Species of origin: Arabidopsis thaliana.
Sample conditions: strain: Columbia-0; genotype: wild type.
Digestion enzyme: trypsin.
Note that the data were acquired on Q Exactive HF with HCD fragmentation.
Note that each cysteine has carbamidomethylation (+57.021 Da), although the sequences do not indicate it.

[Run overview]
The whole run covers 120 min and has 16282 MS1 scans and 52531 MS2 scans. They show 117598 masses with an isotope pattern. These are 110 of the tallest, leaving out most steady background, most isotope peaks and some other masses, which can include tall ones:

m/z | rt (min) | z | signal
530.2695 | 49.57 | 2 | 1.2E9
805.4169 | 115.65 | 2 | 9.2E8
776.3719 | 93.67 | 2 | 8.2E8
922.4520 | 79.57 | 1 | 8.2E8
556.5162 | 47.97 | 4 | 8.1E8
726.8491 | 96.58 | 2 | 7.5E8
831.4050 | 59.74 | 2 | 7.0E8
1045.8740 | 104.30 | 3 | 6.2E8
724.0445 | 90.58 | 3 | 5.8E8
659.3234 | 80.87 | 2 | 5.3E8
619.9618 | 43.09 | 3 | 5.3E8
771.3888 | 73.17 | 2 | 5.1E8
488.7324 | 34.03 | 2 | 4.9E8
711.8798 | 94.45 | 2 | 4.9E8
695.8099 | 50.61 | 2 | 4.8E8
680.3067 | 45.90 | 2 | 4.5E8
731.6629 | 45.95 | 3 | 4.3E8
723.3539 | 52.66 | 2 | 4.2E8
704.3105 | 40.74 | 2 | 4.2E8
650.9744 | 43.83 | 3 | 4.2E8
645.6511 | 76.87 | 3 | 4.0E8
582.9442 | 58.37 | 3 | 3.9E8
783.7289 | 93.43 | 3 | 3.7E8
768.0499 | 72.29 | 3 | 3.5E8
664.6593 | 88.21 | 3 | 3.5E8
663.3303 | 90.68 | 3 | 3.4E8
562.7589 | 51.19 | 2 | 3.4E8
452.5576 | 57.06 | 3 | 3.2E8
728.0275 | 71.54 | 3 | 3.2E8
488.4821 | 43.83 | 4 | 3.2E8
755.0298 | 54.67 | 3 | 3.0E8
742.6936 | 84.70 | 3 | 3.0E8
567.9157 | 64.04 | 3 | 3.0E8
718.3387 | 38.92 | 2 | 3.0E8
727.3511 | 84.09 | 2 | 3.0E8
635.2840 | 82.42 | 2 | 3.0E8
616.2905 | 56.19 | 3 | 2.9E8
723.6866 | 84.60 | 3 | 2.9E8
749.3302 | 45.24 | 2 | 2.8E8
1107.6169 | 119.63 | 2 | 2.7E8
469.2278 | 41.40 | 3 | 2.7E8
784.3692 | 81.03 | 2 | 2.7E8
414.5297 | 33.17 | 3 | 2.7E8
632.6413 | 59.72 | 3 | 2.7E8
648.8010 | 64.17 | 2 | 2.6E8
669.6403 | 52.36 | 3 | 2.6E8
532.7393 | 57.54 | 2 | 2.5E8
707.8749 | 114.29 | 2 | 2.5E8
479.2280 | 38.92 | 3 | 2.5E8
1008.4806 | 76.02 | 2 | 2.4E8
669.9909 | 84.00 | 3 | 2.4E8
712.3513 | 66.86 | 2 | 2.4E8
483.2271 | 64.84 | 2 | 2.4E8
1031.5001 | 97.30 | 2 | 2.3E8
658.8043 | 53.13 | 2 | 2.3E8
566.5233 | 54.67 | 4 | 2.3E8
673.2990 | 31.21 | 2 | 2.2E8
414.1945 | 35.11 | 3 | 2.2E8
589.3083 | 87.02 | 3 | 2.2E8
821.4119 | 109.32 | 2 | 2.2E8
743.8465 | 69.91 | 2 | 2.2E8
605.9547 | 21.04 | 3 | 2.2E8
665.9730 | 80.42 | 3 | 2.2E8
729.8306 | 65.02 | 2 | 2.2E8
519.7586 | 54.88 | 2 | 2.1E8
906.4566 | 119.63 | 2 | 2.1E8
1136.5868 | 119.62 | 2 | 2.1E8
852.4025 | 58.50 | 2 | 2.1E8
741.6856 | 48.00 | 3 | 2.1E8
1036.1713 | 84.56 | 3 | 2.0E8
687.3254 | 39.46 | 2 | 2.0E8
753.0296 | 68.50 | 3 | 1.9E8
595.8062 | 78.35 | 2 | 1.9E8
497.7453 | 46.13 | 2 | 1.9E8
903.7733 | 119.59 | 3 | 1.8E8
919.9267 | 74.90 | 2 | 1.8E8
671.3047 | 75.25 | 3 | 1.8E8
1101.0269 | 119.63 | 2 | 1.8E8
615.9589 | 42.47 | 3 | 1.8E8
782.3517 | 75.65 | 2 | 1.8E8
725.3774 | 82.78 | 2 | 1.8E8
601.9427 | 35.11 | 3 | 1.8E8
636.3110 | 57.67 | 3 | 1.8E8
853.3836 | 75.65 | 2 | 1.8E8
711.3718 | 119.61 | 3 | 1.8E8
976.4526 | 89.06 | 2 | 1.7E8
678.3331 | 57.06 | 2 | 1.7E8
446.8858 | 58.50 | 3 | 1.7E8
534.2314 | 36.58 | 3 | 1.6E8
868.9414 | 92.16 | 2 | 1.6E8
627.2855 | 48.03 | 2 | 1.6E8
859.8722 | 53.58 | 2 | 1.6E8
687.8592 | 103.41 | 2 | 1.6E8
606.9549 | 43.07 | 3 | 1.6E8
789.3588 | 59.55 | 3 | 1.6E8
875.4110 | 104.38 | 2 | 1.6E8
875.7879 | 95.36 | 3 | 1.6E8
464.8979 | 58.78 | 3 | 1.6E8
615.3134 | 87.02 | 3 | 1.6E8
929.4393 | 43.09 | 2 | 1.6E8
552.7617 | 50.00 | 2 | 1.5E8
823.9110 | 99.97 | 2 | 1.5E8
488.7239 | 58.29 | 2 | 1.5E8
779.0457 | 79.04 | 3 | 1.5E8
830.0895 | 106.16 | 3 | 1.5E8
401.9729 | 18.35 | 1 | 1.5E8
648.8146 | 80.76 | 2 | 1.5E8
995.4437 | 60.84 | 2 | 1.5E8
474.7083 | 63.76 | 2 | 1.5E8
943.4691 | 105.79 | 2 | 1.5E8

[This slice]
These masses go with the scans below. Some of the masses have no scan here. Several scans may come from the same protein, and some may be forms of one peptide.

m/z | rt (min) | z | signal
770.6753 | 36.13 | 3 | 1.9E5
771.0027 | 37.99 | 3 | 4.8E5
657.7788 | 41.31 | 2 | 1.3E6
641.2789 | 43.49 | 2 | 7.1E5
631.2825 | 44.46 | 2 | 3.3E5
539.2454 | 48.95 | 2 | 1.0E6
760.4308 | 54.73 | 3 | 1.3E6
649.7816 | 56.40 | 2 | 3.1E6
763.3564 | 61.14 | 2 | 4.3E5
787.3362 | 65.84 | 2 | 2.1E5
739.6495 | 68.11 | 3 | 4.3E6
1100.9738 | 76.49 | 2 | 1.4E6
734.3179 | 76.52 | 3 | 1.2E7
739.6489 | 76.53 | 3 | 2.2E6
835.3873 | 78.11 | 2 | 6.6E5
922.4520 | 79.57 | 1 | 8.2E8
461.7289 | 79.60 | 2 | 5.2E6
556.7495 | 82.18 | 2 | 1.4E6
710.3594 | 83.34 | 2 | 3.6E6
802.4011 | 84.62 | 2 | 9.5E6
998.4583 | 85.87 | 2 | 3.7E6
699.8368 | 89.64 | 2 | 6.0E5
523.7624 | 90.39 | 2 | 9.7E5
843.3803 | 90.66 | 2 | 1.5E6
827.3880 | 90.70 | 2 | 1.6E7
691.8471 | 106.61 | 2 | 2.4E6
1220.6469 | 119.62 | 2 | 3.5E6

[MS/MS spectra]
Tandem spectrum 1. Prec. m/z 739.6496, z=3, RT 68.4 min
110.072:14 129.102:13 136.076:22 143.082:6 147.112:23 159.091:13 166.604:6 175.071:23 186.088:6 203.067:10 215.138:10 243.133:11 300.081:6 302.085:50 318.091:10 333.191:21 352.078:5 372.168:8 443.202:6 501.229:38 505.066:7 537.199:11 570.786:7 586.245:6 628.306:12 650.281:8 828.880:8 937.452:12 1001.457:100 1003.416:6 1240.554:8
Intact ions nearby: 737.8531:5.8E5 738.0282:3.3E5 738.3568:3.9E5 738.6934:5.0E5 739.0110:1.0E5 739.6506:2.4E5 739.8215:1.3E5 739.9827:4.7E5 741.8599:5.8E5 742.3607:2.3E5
Proposed peptides: {"DSDDQNAAWNVPLEACM[Oxidation]HK": "90%"}
Protein: Probable methyltransferase PMT25 (At2g34300, Q0WT31)
Peak labels: 147.112 -> y1+, 1001.457 -> y8+, 501.229 -> y8++, 828.880 -> y14++, 203.067 -> b2+, 318.091 -> b3+, 129.102 -> y1-H2O+, 937.452 -> y8-CH4SO+, 300.081 -> b3-H2O+, 175.071 -> a2+, 143.082 -> internal AA, 186.088 -> internal NA, 215.138 -> internal LE-CO, 243.133 -> internal LE, 372.168 -> internal AWN, 443.202 -> internal NAAW, 110.072 -> immonium H, 159.091 -> immonium W

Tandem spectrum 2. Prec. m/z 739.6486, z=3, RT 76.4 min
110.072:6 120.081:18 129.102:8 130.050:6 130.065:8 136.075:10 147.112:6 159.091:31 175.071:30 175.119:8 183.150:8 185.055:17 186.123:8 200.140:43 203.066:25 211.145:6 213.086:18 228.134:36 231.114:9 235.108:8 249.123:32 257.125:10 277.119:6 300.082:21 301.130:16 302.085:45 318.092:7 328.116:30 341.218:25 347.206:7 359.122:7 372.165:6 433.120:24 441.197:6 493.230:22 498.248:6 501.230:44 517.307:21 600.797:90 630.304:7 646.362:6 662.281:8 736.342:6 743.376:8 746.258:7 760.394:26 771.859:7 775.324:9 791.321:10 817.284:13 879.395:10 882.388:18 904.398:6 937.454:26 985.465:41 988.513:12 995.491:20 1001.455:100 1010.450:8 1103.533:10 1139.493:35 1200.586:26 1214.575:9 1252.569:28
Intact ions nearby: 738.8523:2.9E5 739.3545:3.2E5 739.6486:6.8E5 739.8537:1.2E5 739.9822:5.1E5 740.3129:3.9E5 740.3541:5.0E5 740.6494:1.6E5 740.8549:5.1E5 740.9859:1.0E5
Same precursor as scan 1, but 8 min later. Recurring here: that scan's b2+, b3+, y1+, y8+ and y8++.
Proposed peptides: {"DSDDQNAAWNVPLEACM[Oxidation]HK": "99%"}
Protein: Probable methyltransferase PMT25 (At2g34300, Q0WT31)
Peak labels: 147.112 -> y1+, 662.281 -> y5+, 791.321 -> y6+, 904.398 -> y7+, 1001.455 -> y8+, 501.230 -> y8++, 1214.575 -> y10+, 736.342 -> y12++, 771.859 -> y13++, 203.066 -> b2+, 318.092 -> b3+, 433.120 -> b4+, 746.258 -> b7+, 129.102 -> y1-H2O+, 937.454 -> y8-CH4SO+, 185.055 -> b2-H2O+, 300.082 -> b3-H2O+, 175.071 -> a2+, 257.125 -> internal NAA, 359.122 -> internal DDQ, 372.165 -> internal AWN, 110.072 -> immonium H, 159.091 -> immonium W

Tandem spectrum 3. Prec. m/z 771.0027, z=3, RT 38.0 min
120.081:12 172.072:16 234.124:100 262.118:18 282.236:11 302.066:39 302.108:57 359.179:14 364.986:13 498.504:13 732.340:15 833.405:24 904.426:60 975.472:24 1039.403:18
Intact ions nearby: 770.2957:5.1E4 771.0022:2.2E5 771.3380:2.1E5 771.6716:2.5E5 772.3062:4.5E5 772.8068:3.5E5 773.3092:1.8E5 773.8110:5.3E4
Proposed peptides: {"NFSDEKNEENEAATENN[Deamidated]QVK": "40%", "NFSDEKNEENEAATEN[Deamidated]NQVK": "40%", "NFSDEKNEENEAATENNQ[Deamidated]VK": "10%"}
Protein: Probable methyltransferase PMT25 (At2g34300, Q0WT31)
Peak labels, assuming the first: 732.340 -> y6+, 833.405 -> y7+, 904.426 -> y8+, 975.472 -> y9+, 262.118 -> b2+, 234.124 -> a2+, 120.081 -> immonium F

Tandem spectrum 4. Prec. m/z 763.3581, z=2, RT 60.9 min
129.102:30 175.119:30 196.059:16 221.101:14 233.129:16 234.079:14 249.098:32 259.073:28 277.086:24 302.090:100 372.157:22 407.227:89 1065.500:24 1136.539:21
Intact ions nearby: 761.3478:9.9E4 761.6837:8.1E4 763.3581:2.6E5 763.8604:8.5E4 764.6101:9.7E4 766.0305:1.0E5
Proposed peptides: {"EM[Oxidation]LASEEELAPYK": "90%"}
Protein: O-fucosyltransferase family protein (AT9943_LOCUS6101, A0A7G2E7H6)
Peak labels: 407.227 -> y3+, 1065.500 -> y9+, 1136.539 -> y10+, 277.086 -> b2+, 129.102 -> y1-H2O+, 259.073 -> b2-H2O+, 372.157 -> b3-H2O+

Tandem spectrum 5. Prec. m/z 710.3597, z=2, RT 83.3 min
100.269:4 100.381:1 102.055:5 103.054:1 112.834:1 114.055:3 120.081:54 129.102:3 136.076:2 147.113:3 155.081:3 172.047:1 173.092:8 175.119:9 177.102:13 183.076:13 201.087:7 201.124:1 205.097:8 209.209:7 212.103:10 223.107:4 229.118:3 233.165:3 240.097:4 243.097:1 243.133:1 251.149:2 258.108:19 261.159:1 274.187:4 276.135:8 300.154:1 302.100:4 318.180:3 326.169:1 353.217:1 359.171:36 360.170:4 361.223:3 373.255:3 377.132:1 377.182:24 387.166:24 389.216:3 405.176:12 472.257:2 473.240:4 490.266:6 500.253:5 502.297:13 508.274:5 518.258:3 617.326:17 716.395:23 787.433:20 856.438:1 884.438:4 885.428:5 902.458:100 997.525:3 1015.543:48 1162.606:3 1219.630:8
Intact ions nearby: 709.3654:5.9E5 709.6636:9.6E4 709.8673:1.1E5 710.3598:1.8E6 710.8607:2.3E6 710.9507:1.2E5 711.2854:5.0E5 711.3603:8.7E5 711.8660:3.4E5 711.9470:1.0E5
Proposed peptides: {"EAGFLN[Deamidated]AVDEVVR": "99%"}
Protein: Glutamate--cysteine ligase, chloroplastic (GSH1, P46309)
Peak labels: 175.119 -> y1+, 274.187 -> y2+, 373.255 -> y3+, 502.297 -> y4+, 617.326 -> y5+, 716.395 -> y6+, 787.433 -> y7+, 902.458 -> y8+, 1015.543 -> y9+, 508.274 -> y9++, 1162.606 -> y10+, 1219.630 -> y11+, 201.087 -> b2+, 258.108 -> b3+, 405.176 -> b4+, 518.258 -> b5+, 884.438 -> y8-H2O+, 885.428 -> y8-NH3+, 997.525 -> y9-H2O+, 183.076 -> b2-H2O+, 240.097 -> b3-H2O+, 387.166 -> b4-H2O+, 500.253 -> b5-H2O+, 102.055 -> a1+, 173.092 -> a2+, 377.182 -> a4+, 490.266 -> a5+, 177.102 -> internal GF-CO, 201.124 -> internal LN[Deamidated]-CO, 205.097 -> internal GF, 229.118 -> internal LN[Deamidated], 233.165 -> internal FL-CO, 261.159 -> internal FL, 276.135 -> internal AGF, 300.154 -> internal LN[Deamidated]A, 318.180 -> internal GFL, 389.216 -> internal AGFL, 120.081 -> immonium F

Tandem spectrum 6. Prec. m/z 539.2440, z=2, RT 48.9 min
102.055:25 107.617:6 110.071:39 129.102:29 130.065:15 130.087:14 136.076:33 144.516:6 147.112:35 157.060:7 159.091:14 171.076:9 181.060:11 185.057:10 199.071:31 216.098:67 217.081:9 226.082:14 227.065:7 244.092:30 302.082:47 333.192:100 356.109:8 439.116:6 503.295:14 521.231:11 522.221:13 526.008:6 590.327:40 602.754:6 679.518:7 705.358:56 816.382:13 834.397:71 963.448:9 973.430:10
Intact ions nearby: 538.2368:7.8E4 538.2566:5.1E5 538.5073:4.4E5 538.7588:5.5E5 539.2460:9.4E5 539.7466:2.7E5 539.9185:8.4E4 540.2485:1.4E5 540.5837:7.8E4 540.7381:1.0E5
Proposed peptides: {"NEEDSGIWK": "99%"}
Protein: Probable methyltransferase PMT25 (At2g34300, Q0WT31)
Peak labels: 147.112 -> y1+, 333.192 -> y2+, 503.295 -> y4+, 590.327 -> y5+, 705.358 -> y6+, 834.397 -> y7+, 963.448 -> y8+, 244.092 -> b2+, 129.102 -> y1-H2O+, 130.087 -> y1-NH3+, 816.382 -> y7-H2O+, 226.082 -> b2-H2O+, 227.065 -> b2-NH3+, 356.109 -> b3-NH3+, 216.098 -> a2+, 102.055 -> immonium E, 159.091 -> immonium W

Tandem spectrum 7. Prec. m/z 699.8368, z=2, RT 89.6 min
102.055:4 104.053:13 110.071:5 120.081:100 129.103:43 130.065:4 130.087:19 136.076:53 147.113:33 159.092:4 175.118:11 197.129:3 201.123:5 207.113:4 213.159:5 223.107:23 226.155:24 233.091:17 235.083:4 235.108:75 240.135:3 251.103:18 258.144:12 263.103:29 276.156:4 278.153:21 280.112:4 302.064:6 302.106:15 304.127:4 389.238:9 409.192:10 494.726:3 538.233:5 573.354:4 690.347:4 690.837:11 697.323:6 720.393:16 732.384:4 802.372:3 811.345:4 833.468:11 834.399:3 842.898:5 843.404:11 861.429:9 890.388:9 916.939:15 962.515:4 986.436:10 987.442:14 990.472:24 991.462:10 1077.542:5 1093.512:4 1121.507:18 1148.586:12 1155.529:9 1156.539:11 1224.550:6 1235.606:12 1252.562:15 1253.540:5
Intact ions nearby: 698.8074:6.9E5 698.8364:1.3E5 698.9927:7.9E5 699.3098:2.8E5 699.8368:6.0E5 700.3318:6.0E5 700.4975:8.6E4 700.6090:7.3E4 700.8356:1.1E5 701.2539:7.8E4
Proposed peptides: {"YSADEIM[Oxidation]ALLEK": "90%"}
Protein: DNA replication licensing factor MCM3 (MCM3, Q9FL33)
Peak labels: 147.113 -> y1+, 276.156 -> y2+, 389.238 -> y3+, 573.354 -> y5+, 720.393 -> y6+, 833.468 -> y7+, 962.515 -> y8+, 1077.542 -> y9+, 1148.586 -> y10+, 1235.606 -> y11+, 251.103 -> b2+, 1252.562 -> b11+, 129.103 -> y1-H2O+, 130.087 -> y1-NH3+, 258.144 -> y2-H2O+, 233.091 -> b2-H2O+, 304.127 -> b3-H2O+, 223.107 -> a2+, 690.837 -> p-H2O++, 102.055 -> immonium E, 104.053 -> immonium M, 136.076 -> immonium Y

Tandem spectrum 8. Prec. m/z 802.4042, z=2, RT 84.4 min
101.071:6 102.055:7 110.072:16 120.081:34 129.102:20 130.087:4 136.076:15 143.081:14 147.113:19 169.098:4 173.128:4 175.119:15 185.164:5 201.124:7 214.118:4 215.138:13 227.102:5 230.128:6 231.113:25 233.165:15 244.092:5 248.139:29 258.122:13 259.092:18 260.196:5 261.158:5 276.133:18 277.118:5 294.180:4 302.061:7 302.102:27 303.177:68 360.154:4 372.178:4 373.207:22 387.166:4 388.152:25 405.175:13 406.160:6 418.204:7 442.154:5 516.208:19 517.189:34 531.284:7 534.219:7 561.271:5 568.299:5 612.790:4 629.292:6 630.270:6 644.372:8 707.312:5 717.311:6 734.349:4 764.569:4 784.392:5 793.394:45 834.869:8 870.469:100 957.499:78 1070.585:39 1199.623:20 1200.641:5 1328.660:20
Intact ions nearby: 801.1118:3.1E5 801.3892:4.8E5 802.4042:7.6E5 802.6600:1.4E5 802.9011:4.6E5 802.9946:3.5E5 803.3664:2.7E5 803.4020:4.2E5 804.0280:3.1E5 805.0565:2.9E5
Proposed peptides: {"QFEELSPELLDQR": "99%"}
Protein: Protein NPGR2 (NPGR2, Q66GN3)
Peak labels: 175.119 -> y1+, 303.177 -> y2+, 418.204 -> y3+, 531.284 -> y4+, 644.372 -> y5+, 870.469 -> y7+, 957.499 -> y8+, 1070.585 -> y9+, 1199.623 -> y10+, 1328.660 -> y11+, 276.133 -> b2+, 405.175 -> b3+, 534.219 -> b4+, 258.122 -> b2-H2O+, 387.166 -> b3-H2O+, 388.152 -> b3-NH3+, 516.208 -> b4-H2O+, 517.189 -> b4-NH3+, 629.292 -> b5-H2O+, 630.270 -> b5-NH3+, 717.311 -> b6-NH3+, 101.071 -> a1+, 248.139 -> a2+, 793.394 -> p-H2O++, 173.128 -> internal LS-CO, 201.124 -> internal LS, 227.102 -> internal PE, 244.092 -> internal DQ, 259.092 -> internal EE, 277.118 -> internal FE, 372.178 -> internal EEL, 406.160 -> internal FEE, 568.299 -> internal PELLD, 102.055 -> immonium E, 120.081 -> immonium F

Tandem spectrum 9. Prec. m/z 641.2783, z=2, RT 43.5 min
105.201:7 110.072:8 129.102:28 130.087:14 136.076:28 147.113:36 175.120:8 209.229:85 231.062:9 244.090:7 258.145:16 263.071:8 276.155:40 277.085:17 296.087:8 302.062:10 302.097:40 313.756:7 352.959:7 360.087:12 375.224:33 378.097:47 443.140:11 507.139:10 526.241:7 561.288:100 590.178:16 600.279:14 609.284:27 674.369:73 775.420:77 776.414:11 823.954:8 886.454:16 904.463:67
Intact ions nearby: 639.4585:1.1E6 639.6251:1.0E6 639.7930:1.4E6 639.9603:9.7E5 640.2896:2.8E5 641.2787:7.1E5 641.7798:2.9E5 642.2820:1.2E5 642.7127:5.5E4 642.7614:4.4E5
Proposed peptides: {"DDM[Oxidation]ETLGEVEK": "99%"}
Protein: Probable methyltransferase PMT25 (At2g34300, Q0WT31)
Peak labels: 147.113 -> y1+, 276.155 -> y2+, 375.224 -> y3+, 561.288 -> y5+, 674.369 -> y6+, 775.420 -> y7+, 904.463 -> y8+, 231.062 -> b2+, 378.097 -> b3+, 507.139 -> b4+, 129.102 -> y1-H2O+, 130.087 -> y1-NH3+, 258.145 -> y2-H2O+, 886.454 -> y8-H2O+, 360.087 -> b3-H2O+, 443.140 -> b4-CH4SO+, 590.178 -> b5-H2O+, 609.284 -> p-CH4SO++, 263.071 -> internal DM[Oxidation], 277.085 -> internal M[Oxidation]E

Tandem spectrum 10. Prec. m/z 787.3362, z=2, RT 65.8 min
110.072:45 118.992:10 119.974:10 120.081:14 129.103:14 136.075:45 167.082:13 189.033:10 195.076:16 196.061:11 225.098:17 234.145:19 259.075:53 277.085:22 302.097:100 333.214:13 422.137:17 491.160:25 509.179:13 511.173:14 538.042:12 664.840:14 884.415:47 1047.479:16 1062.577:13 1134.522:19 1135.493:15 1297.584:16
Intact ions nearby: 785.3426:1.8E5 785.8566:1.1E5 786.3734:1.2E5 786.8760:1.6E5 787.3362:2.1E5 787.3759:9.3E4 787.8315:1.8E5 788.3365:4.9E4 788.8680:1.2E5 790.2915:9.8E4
Proposed peptides: {"EM[Oxidation]YSYMEQYVSK": "90%"}
Protein: Monolignol oxidoreductase AtBBE-like 15 (MEE23, O64743) (or a close relative)
Peak labels: 234.145 -> y2+, 333.214 -> y3+, 884.415 -> y7+, 1047.479 -> y8+, 1134.522 -> y9+, 1297.584 -> y10+, 277.085 -> b2+, 129.103 -> y1-H2O+, 259.075 -> b2-H2O+, 422.137 -> b3-H2O+, 136.075 -> immonium Y

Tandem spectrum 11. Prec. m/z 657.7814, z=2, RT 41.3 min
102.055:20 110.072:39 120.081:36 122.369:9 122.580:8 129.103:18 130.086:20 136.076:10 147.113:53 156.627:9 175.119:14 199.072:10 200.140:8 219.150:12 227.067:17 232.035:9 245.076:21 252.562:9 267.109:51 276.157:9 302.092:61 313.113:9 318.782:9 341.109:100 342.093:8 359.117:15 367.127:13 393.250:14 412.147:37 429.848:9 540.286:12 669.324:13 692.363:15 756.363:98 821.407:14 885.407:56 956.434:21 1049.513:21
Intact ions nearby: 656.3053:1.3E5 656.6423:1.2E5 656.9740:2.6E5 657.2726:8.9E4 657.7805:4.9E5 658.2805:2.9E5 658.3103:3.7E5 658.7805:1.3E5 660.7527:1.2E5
Proposed peptides: {"EDNAESEM[Oxidation]FVK": "99%"}
Protein: DNA replication licensing factor MCM3 (MCM3, Q9FL33)
Peak labels: 147.113 -> y1+, 393.250 -> y3+, 540.286 -> y4+, 669.324 -> y5+, 756.363 -> y6+, 885.407 -> y7+, 956.434 -> y8+, 245.076 -> b2+, 359.117 -> b3+, 129.103 -> y1-H2O+, 130.086 -> y1-NH3+, 692.363 -> y6-CH4SO+, 821.407 -> y7-CH4SO+, 227.067 -> b2-H2O+, 341.109 -> b3-H2O+, 342.093 -> b3-NH3+, 412.147 -> b4-H2O+, 102.055 -> a1+, 120.081 -> immonium F

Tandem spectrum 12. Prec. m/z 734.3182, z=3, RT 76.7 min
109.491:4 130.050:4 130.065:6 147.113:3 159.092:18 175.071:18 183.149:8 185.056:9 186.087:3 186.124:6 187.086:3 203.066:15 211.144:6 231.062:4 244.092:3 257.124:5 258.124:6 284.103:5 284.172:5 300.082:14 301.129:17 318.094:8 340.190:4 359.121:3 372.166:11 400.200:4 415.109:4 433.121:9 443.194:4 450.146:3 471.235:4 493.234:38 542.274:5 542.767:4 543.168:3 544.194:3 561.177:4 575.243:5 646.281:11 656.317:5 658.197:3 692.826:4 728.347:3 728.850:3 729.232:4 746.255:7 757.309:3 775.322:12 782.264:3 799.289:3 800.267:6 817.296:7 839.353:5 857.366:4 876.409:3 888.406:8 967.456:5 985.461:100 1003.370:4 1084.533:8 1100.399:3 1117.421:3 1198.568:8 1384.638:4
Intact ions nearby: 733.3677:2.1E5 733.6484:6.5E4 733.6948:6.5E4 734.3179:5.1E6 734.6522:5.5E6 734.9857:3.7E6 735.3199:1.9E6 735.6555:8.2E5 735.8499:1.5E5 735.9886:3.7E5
Relative to scan 2, this peptide measures about 15.99 Da lighter. Shared peaks include that scan's b2+, b3+, b4+, b7+ and y1+. Moved by the same mass, divided by the ion's charge: scan 2's y5+ to 646.281, y6+ to 775.322, y7+ to 888.406, y8+ to 985.461, y8++ to 493.234.
Proposed peptides: {"DSDDQNAAWNVPLEACMHK": "99%"}
Protein: Probable methyltransferase PMT25 (At2g34300, Q0WT31)
Peak labels: 147.113 -> y1+, 284.172 -> y2+, 575.243 -> y4+, 646.281 -> y5+, 775.322 -> y6+, 888.406 -> y7+, 985.461 -> y8+, 493.234 -> y8++, 1084.533 -> y9+, 542.767 -> y9++, 1198.568 -> y10+, 1384.638 -> y11+, 692.826 -> y11++, 728.347 -> y12++, 203.066 -> b2+, 318.094 -> b3+, 433.121 -> b4+, 561.177 -> b5+, 746.255 -> b7+, 817.296 -> b8+, 1003.370 -> b9+, 1117.421 -> b10+, 757.309 -> y6-H2O+, 967.456 -> y8-H2O+, 876.409 -> y15-NH3++, 185.056 -> b2-H2O+, 300.082 -> b3-H2O+, 415.109 -> b4-H2O+, 543.168 -> b5-H2O+, 658.197 -> b6-NH3+, 729.232 -> b7-NH3+, 799.289 -> b8-H2O+, 800.267 -> b8-NH3+, 1100.399 -> b10-NH3+, 175.071 -> a2+, 183.149 -> internal PL-CO, 186.087 -> internal NA, 211.144 -> internal PL, 231.062 -> internal DD, 244.092 -> internal DQ, 257.124 -> internal NAA, 258.124 -> internal AW, 301.129 -> internal WN, 359.121 -> internal DDQ, 372.166 -> internal AWN, 400.200 -> internal WNV, 471.235 -> internal AWNV, 159.092 -> immonium W, 728.850 -> y12++ isotope

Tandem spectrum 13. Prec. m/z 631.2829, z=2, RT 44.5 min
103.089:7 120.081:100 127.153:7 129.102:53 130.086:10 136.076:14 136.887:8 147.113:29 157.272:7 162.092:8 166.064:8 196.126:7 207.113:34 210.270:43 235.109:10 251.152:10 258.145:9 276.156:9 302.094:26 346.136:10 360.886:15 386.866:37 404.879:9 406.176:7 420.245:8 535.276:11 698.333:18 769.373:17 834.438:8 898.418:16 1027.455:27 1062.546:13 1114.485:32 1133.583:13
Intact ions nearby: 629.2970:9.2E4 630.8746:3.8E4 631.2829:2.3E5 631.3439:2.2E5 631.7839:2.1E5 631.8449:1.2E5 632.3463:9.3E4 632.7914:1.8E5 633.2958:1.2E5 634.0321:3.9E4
Proposed peptides: {"FSEEAYDSSVK": "99%"}
Protein: DNA polymerase II subunit B3-1 (DPB3-1, Q9LN09)
Peak labels: 147.113 -> y1+, 420.245 -> y4+, 535.276 -> y5+, 698.333 -> y6+, 769.373 -> y7+, 898.418 -> y8+, 1027.455 -> y9+, 1114.485 -> y10+, 235.109 -> b2+, 129.102 -> y1-H2O+, 130.086 -> y1-NH3+, 346.136 -> b3-H2O+, 207.113 -> a2+, 120.081 -> immonium F, 136.076 -> immonium Y

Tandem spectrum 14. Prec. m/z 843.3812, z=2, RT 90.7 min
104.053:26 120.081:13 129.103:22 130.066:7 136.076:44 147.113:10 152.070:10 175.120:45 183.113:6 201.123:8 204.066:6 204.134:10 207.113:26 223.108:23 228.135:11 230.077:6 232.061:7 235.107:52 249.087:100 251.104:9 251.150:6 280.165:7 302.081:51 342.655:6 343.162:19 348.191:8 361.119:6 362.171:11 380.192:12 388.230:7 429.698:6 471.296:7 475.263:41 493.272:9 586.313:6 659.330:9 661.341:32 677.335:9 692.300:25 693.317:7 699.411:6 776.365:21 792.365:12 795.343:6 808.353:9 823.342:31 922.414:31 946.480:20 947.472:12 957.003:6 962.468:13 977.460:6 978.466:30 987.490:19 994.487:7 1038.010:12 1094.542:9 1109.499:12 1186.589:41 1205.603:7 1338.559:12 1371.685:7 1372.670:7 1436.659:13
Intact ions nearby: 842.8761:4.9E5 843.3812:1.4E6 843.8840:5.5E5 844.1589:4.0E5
Proposed peptides: {"AYLNDM[Oxidation]GIDW[Oxidation]SNVR": "65%"}
Protein: Probable methyltransferase PMT25 (At2g34300, Q0WT31), if the peptide is right
Peak labels: 175.120 -> y1+, 388.230 -> y3+, 475.263 -> y4+, 677.335 -> y5+, 792.365 -> y6+, 962.468 -> y8+, 1109.499 -> y9+, 1338.559 -> y11+, 235.107 -> b2+, 348.191 -> b3+, 659.330 -> y5-H2O+, 207.113 -> a2+, 343.162 -> internal LND, 104.053 -> immonium M, 136.076 -> immonium Y

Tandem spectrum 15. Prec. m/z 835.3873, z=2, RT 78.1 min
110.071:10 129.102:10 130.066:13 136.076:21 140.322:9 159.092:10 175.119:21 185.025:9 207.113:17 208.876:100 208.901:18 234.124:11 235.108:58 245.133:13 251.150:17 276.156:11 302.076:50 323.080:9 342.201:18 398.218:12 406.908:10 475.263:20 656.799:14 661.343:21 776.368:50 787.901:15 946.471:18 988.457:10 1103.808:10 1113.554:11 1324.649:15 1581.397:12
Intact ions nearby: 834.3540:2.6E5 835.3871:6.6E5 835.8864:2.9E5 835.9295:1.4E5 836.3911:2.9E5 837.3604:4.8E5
Proposed peptides: {"AYLNDM[Oxidation]GIDWSNVR": "90%"}
Protein: Probable methyltransferase PMT25 (At2g34300, Q0WT31)
Peak labels: 175.119 -> y1+, 475.263 -> y4+, 661.343 -> y5+, 776.368 -> y6+, 946.471 -> y8+, 235.108 -> b2+, 207.113 -> a2+, 136.076 -> immonium Y, 159.092 -> immonium W

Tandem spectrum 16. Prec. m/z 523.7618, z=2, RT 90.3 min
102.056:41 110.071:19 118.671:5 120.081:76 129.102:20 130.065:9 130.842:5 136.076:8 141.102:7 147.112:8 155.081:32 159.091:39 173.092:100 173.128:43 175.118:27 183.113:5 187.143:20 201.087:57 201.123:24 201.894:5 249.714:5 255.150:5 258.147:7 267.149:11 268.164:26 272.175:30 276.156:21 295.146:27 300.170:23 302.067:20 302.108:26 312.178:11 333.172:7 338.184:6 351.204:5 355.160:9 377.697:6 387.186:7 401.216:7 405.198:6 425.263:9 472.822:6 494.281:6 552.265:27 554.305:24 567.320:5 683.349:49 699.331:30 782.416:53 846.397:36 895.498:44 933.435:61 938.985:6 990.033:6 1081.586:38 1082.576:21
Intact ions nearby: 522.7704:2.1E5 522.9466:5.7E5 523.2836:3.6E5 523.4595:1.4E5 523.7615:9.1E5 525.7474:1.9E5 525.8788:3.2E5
Proposed peptides: {"ISFFFEEK": "99%"}
Protein: O-fucosyltransferase family protein (AT9943_LOCUS6101, A0A7G2E7H6)
Peak labels: 147.112 -> y1+, 276.156 -> y2+, 405.198 -> y3+, 552.265 -> y4+, 699.331 -> y5+, 846.397 -> y6+, 933.435 -> y7+, 201.123 -> b2+, 129.102 -> y1-H2O+, 258.147 -> y2-H2O+, 387.186 -> y3-H2O+, 183.113 -> b2-H2O+, 173.128 -> a2+, 102.056 -> immonium E, 120.081 -> immonium F
Probable second peptide in the scan: AEATIWLVEEIHR (3+, m/z 522.95): 175.118 -> y1+, 201.087 -> b2+, 312.178 -> y2+, 425.263 -> y3+, 554.305 -> y4+, 683.349 -> y5+, 782.416 -> y6+, 895.498 -> y7+

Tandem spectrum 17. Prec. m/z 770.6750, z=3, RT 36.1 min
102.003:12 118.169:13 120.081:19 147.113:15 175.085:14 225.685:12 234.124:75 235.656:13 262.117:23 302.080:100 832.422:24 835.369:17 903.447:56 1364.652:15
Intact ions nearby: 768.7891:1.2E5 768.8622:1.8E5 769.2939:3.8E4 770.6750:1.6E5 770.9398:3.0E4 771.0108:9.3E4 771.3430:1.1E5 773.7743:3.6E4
Proposed peptides: {"NFSDEKNEENEAATENNQVK": "90%"}
Protein: Probable methyltransferase PMT25 (At2g34300, Q0WT31)
Peak labels: 147.113 -> y1+, 832.422 -> y7+, 903.447 -> y8+, 262.117 -> b2+, 835.369 -> b7+, 234.124 -> a2+, 120.081 -> immonium F

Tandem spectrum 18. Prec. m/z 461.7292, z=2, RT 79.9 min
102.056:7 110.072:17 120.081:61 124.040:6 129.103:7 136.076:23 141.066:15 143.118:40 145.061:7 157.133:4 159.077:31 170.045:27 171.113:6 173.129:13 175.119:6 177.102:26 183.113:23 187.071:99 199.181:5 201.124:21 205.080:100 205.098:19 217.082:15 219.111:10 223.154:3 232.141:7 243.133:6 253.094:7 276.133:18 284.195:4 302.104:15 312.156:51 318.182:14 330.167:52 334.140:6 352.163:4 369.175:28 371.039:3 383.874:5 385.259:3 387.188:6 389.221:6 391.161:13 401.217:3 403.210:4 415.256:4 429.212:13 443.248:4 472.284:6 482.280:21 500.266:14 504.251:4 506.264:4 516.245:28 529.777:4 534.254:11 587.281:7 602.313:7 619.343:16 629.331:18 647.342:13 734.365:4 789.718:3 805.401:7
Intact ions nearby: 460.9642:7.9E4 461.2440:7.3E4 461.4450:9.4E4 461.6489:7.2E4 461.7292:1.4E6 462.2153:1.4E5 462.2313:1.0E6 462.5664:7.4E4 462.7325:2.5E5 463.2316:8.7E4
Proposed peptides: {"LSELGFADA": "99%"}
Protein: L-ascorbate peroxidase 1, cytosolic (APX1, Q05431)
Peak labels: 205.080 -> y2+, 201.124 -> b2+, 330.167 -> b3+, 443.248 -> b4+, 500.266 -> b5+, 647.342 -> b6+, 187.071 -> y2-H2O+, 183.113 -> b2-H2O+, 312.156 -> b3-H2O+, 629.331 -> b6-H2O+, 173.129 -> a2+, 415.256 -> a4+, 619.343 -> a6+, 143.118 -> internal LG-CO, 171.113 -> internal LG, 177.102 -> internal GF-CO, 205.098 -> internal GF, 217.082 -> internal SE, 219.111 -> internal FA, 243.133 -> internal EL, 276.133 -> internal GFA, 318.182 -> internal LGF, 334.140 -> internal FAD, 387.188 -> internal SELG, 389.221 -> internal LGFA, 391.161 -> internal GFAD, 102.056 -> immonium E, 120.081 -> immonium F

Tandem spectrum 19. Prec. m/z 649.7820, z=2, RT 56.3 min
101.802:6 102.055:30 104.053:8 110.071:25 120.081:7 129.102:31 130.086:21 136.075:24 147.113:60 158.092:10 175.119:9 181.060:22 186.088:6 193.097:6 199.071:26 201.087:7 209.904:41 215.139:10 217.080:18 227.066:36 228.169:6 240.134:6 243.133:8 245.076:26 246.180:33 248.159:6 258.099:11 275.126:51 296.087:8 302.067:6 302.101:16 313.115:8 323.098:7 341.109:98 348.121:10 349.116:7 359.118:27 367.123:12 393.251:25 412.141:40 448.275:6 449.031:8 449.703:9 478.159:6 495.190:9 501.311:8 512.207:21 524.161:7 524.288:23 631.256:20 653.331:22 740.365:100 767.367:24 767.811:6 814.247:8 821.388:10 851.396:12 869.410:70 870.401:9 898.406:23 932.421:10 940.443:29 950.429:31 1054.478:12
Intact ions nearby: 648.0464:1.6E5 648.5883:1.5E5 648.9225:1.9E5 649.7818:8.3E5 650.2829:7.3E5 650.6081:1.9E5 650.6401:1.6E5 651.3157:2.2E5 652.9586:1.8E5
Relative to scan 11, the neutral mass is about 16.00 Da lighter. The peaks in common include scan 11's b2+, b3+, y1+ and y3+. Shifted by that mass: that scan's y4+ to 524.288, y5+ to 653.331, y6+ to 740.365, y7+ to 869.410, y8+ to 940.443.
Proposed peptides: {"EDNAESEMFVK": "99%"}
Protein: DNA replication licensing factor MCM3 (MCM3, Q9FL33)
Peak labels: 147.113 -> y1+, 246.180 -> y2+, 393.251 -> y3+, 524.288 -> y4+, 653.331 -> y5+, 740.365 -> y6+, 869.410 -> y7+, 940.443 -> y8+, 1054.478 -> y9+, 245.076 -> b2+, 359.118 -> b3+, 129.102 -> y1-H2O+, 130.086 -> y1-NH3+, 228.169 -> y2-H2O+, 851.396 -> y7-H2O+, 227.066 -> b2-H2O+, 341.109 -> b3-H2O+, 412.141 -> b4-H2O+, 102.055 -> a1+, 217.080 -> a2+, 158.092 -> internal NA-CO, 186.088 -> internal NA, 201.087 -> internal AE, 348.121 -> internal SEM, 495.190 -> internal SEMF, 104.053 -> immonium M, 120.081 -> immonium F

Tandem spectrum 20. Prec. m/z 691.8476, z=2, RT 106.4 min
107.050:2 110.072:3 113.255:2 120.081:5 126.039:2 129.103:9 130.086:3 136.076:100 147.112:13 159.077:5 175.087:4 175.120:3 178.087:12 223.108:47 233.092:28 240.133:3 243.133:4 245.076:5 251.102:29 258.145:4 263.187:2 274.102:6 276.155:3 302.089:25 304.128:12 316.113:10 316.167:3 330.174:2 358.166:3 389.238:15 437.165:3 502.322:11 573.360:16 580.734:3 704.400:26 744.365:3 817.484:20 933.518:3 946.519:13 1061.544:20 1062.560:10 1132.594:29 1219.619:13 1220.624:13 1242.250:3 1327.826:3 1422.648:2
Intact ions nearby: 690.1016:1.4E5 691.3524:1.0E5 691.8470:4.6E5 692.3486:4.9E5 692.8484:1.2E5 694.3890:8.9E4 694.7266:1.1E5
Compared with scan 7, the neutral mass is about 15.98 Da lighter. Recurring here: scan 7's b2+, y1+, y2+, y3+ and y5+. Shifted by that mass: scan 7's y6+ to 704.400, y7+ to 817.484, y8+ to 946.519, y9+ to 1061.544, y10+ to 1132.594.
Proposed peptides: {"YSADEIMALLEK": "99%"}
Protein: DNA replication licensing factor MCM3 (MCM3, Q9FL33)
Peak labels: 147.112 -> y1+, 276.155 -> y2+, 389.238 -> y3+, 502.322 -> y4+, 573.360 -> y5+, 704.400 -> y6+, 817.484 -> y7+, 946.519 -> y8+, 1061.544 -> y9+, 1132.594 -> y10+, 1219.619 -> y11+, 251.102 -> b2+, 437.165 -> b4+, 129.103 -> y1-H2O+, 130.086 -> y1-NH3+, 258.145 -> y2-H2O+, 233.092 -> b2-H2O+, 304.128 -> b3-H2O+, 223.108 -> a2+, 159.077 -> internal SA, 243.133 -> internal EI, 245.076 -> internal DE, 274.102 -> internal SAD, 316.113 -> internal ADE, 316.167 -> internal IMA, 136.076 -> immonium Y, 1220.624 -> y11+ isotope

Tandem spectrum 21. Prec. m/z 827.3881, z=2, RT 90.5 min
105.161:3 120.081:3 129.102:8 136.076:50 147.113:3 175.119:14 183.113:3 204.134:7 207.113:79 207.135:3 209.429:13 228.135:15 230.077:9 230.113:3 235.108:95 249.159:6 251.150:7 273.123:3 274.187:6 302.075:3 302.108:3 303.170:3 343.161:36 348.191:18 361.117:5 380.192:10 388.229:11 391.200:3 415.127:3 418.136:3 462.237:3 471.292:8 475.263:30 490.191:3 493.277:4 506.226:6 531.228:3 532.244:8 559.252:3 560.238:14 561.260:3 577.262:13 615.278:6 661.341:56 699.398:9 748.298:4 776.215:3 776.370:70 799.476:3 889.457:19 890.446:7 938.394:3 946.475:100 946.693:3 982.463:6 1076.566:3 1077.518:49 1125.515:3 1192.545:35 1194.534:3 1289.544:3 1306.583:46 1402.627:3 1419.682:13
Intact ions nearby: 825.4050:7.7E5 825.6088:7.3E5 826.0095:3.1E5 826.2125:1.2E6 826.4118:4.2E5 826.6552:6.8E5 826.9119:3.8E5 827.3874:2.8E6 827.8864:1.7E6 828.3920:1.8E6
Relative to scan 15, the neutral mass is about 16.00 Da lighter. The peaks in common include that scan's b2+, y1+, y4+, y5+, y6+ and y8+.
Proposed peptides: {"AYLNDMGIDWSNVR": "99%"}
Protein: Probable methyltransferase PMT25 (At2g34300, Q0WT31)
Peak labels: 175.119 -> y1+, 274.187 -> y2+, 388.229 -> y3+, 475.263 -> y4+, 661.341 -> y5+, 776.370 -> y6+, 889.457 -> y7+, 946.475 -> y8+, 1077.518 -> y9+, 1192.545 -> y10+, 1306.583 -> y11+, 1419.682 -> y12+, 235.108 -> b2+, 348.191 -> b3+, 462.237 -> b4+, 577.262 -> b5+, 559.252 -> b5-H2O+, 560.238 -> b5-NH3+, 748.298 -> b7-NH3+, 207.113 -> a2+, 228.135 -> internal LN, 230.077 -> internal ND, 343.161 -> internal LND, 361.117 -> internal NDM, 391.200 -> internal YLN, 506.226 -> internal YLND, 136.076 -> immonium Y

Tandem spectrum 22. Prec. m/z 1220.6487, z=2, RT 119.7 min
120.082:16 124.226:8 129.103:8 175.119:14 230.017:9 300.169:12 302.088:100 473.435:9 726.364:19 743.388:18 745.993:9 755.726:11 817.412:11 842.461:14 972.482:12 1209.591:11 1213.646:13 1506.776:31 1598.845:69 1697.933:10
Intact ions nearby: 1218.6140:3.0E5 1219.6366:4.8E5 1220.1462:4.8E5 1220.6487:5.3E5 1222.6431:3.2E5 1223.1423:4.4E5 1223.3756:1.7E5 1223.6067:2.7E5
Proposed peptides: {"LWVMNVVPVDAPDTLPIIYER": "60%"}
Protein: Probable methyltransferase PMT25 (At2g34300, Q0WT31), if the peptide is right
Peak labels: 175.119 -> y1+, 1598.845 -> y14+, 1697.933 -> y15+, 300.169 -> b2+, 743.388 -> b6+, 842.461 -> b7+, 726.364 -> b6-NH3+

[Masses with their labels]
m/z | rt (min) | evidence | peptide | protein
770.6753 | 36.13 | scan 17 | NFSDEKNEENEAATENNQVK | At2g34300
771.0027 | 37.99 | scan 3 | NFSDEKNEENEAATENN[Deamidated]QVK (site uncertain) | At2g34300
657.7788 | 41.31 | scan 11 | EDNAESEM[Oxidation]FVK | MCM3
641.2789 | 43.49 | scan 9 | DDM[Oxidation]ETLGEVEK | At2g34300
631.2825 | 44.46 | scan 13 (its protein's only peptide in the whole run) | FSEEAYDSSVK | DPB3-1 (rests on one peptide)
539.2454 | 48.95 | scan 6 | NEEDSGIWK | At2g34300
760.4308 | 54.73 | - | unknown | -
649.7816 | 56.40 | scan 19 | EDNAESEMFVK | MCM3
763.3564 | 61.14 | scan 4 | EM[Oxidation]LASEEELAPYK | O-fucosyltransferase family protein (A0A7G2E7H6)
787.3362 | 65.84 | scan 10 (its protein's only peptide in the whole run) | EM[Oxidation]YSYMEQYVSK | MEE23 (or a close relative) (rests on one peptide)
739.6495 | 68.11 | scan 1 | DSDDQNAAWNVPLEACM[Oxidation]HK | At2g34300
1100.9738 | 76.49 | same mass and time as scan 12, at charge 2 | DSDDQNAAWNVPLEACMHK | At2g34300
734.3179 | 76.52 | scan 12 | DSDDQNAAWNVPLEACMHK | At2g34300
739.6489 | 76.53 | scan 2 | DSDDQNAAWNVPLEACM[Oxidation]HK | At2g34300
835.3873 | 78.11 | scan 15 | AYLNDM[Oxidation]GIDWSNVR | At2g34300
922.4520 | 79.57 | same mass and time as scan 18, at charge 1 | LSELGFADA | APX1
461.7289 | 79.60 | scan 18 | LSELGFADA | APX1
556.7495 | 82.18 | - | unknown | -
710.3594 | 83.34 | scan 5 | EAGFLN[Deamidated]AVDEVVR | GSH1
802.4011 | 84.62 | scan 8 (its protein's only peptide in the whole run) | QFEELSPELLDQR | NPGR2 (rests on one peptide)
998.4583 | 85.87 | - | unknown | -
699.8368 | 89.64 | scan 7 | YSADEIM[Oxidation]ALLEK | MCM3
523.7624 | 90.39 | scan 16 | ISFFFEEK | O-fucosyltransferase family protein (A0A7G2E7H6)
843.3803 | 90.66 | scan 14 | AYLNDM[Oxidation]GIDW[Oxidation]SNVR (uncertain) | At2g34300, if the peptide is right
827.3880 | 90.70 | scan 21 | AYLNDMGIDWSNVR | At2g34300
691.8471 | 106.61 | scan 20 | YSADEIMALLEK | MCM3
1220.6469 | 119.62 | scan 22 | LWVMNVVPVDAPDTLPIIYER (uncertain) | At2g34300, if the peptide is right

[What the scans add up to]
- Scans 1, 2, 3, 6, 9, 12, 15, 17 and 21: 5 peptides of Probable methyltransferase PMT25 (At2g34300, Q0WT31). These scans cover residues 75-94, 473-481, 532-550, 606-619 and 719-729 of its 770 residues. Scans 14 and 22 may belong here too.
- Scans 4 and 16: 2 peptides of O-fucosyltransferase family protein (AT9943_LOCUS6101, A0A7G2E7H6). These scans cover residues 436-448 and 661-668 of its 835 residues.
- Scans 7, 11, 19 and 20: 2 peptides of DNA replication licensing factor MCM3 (MCM3, Q9FL33). These scans cover residues 515-525 and 748-759 of its 776 residues.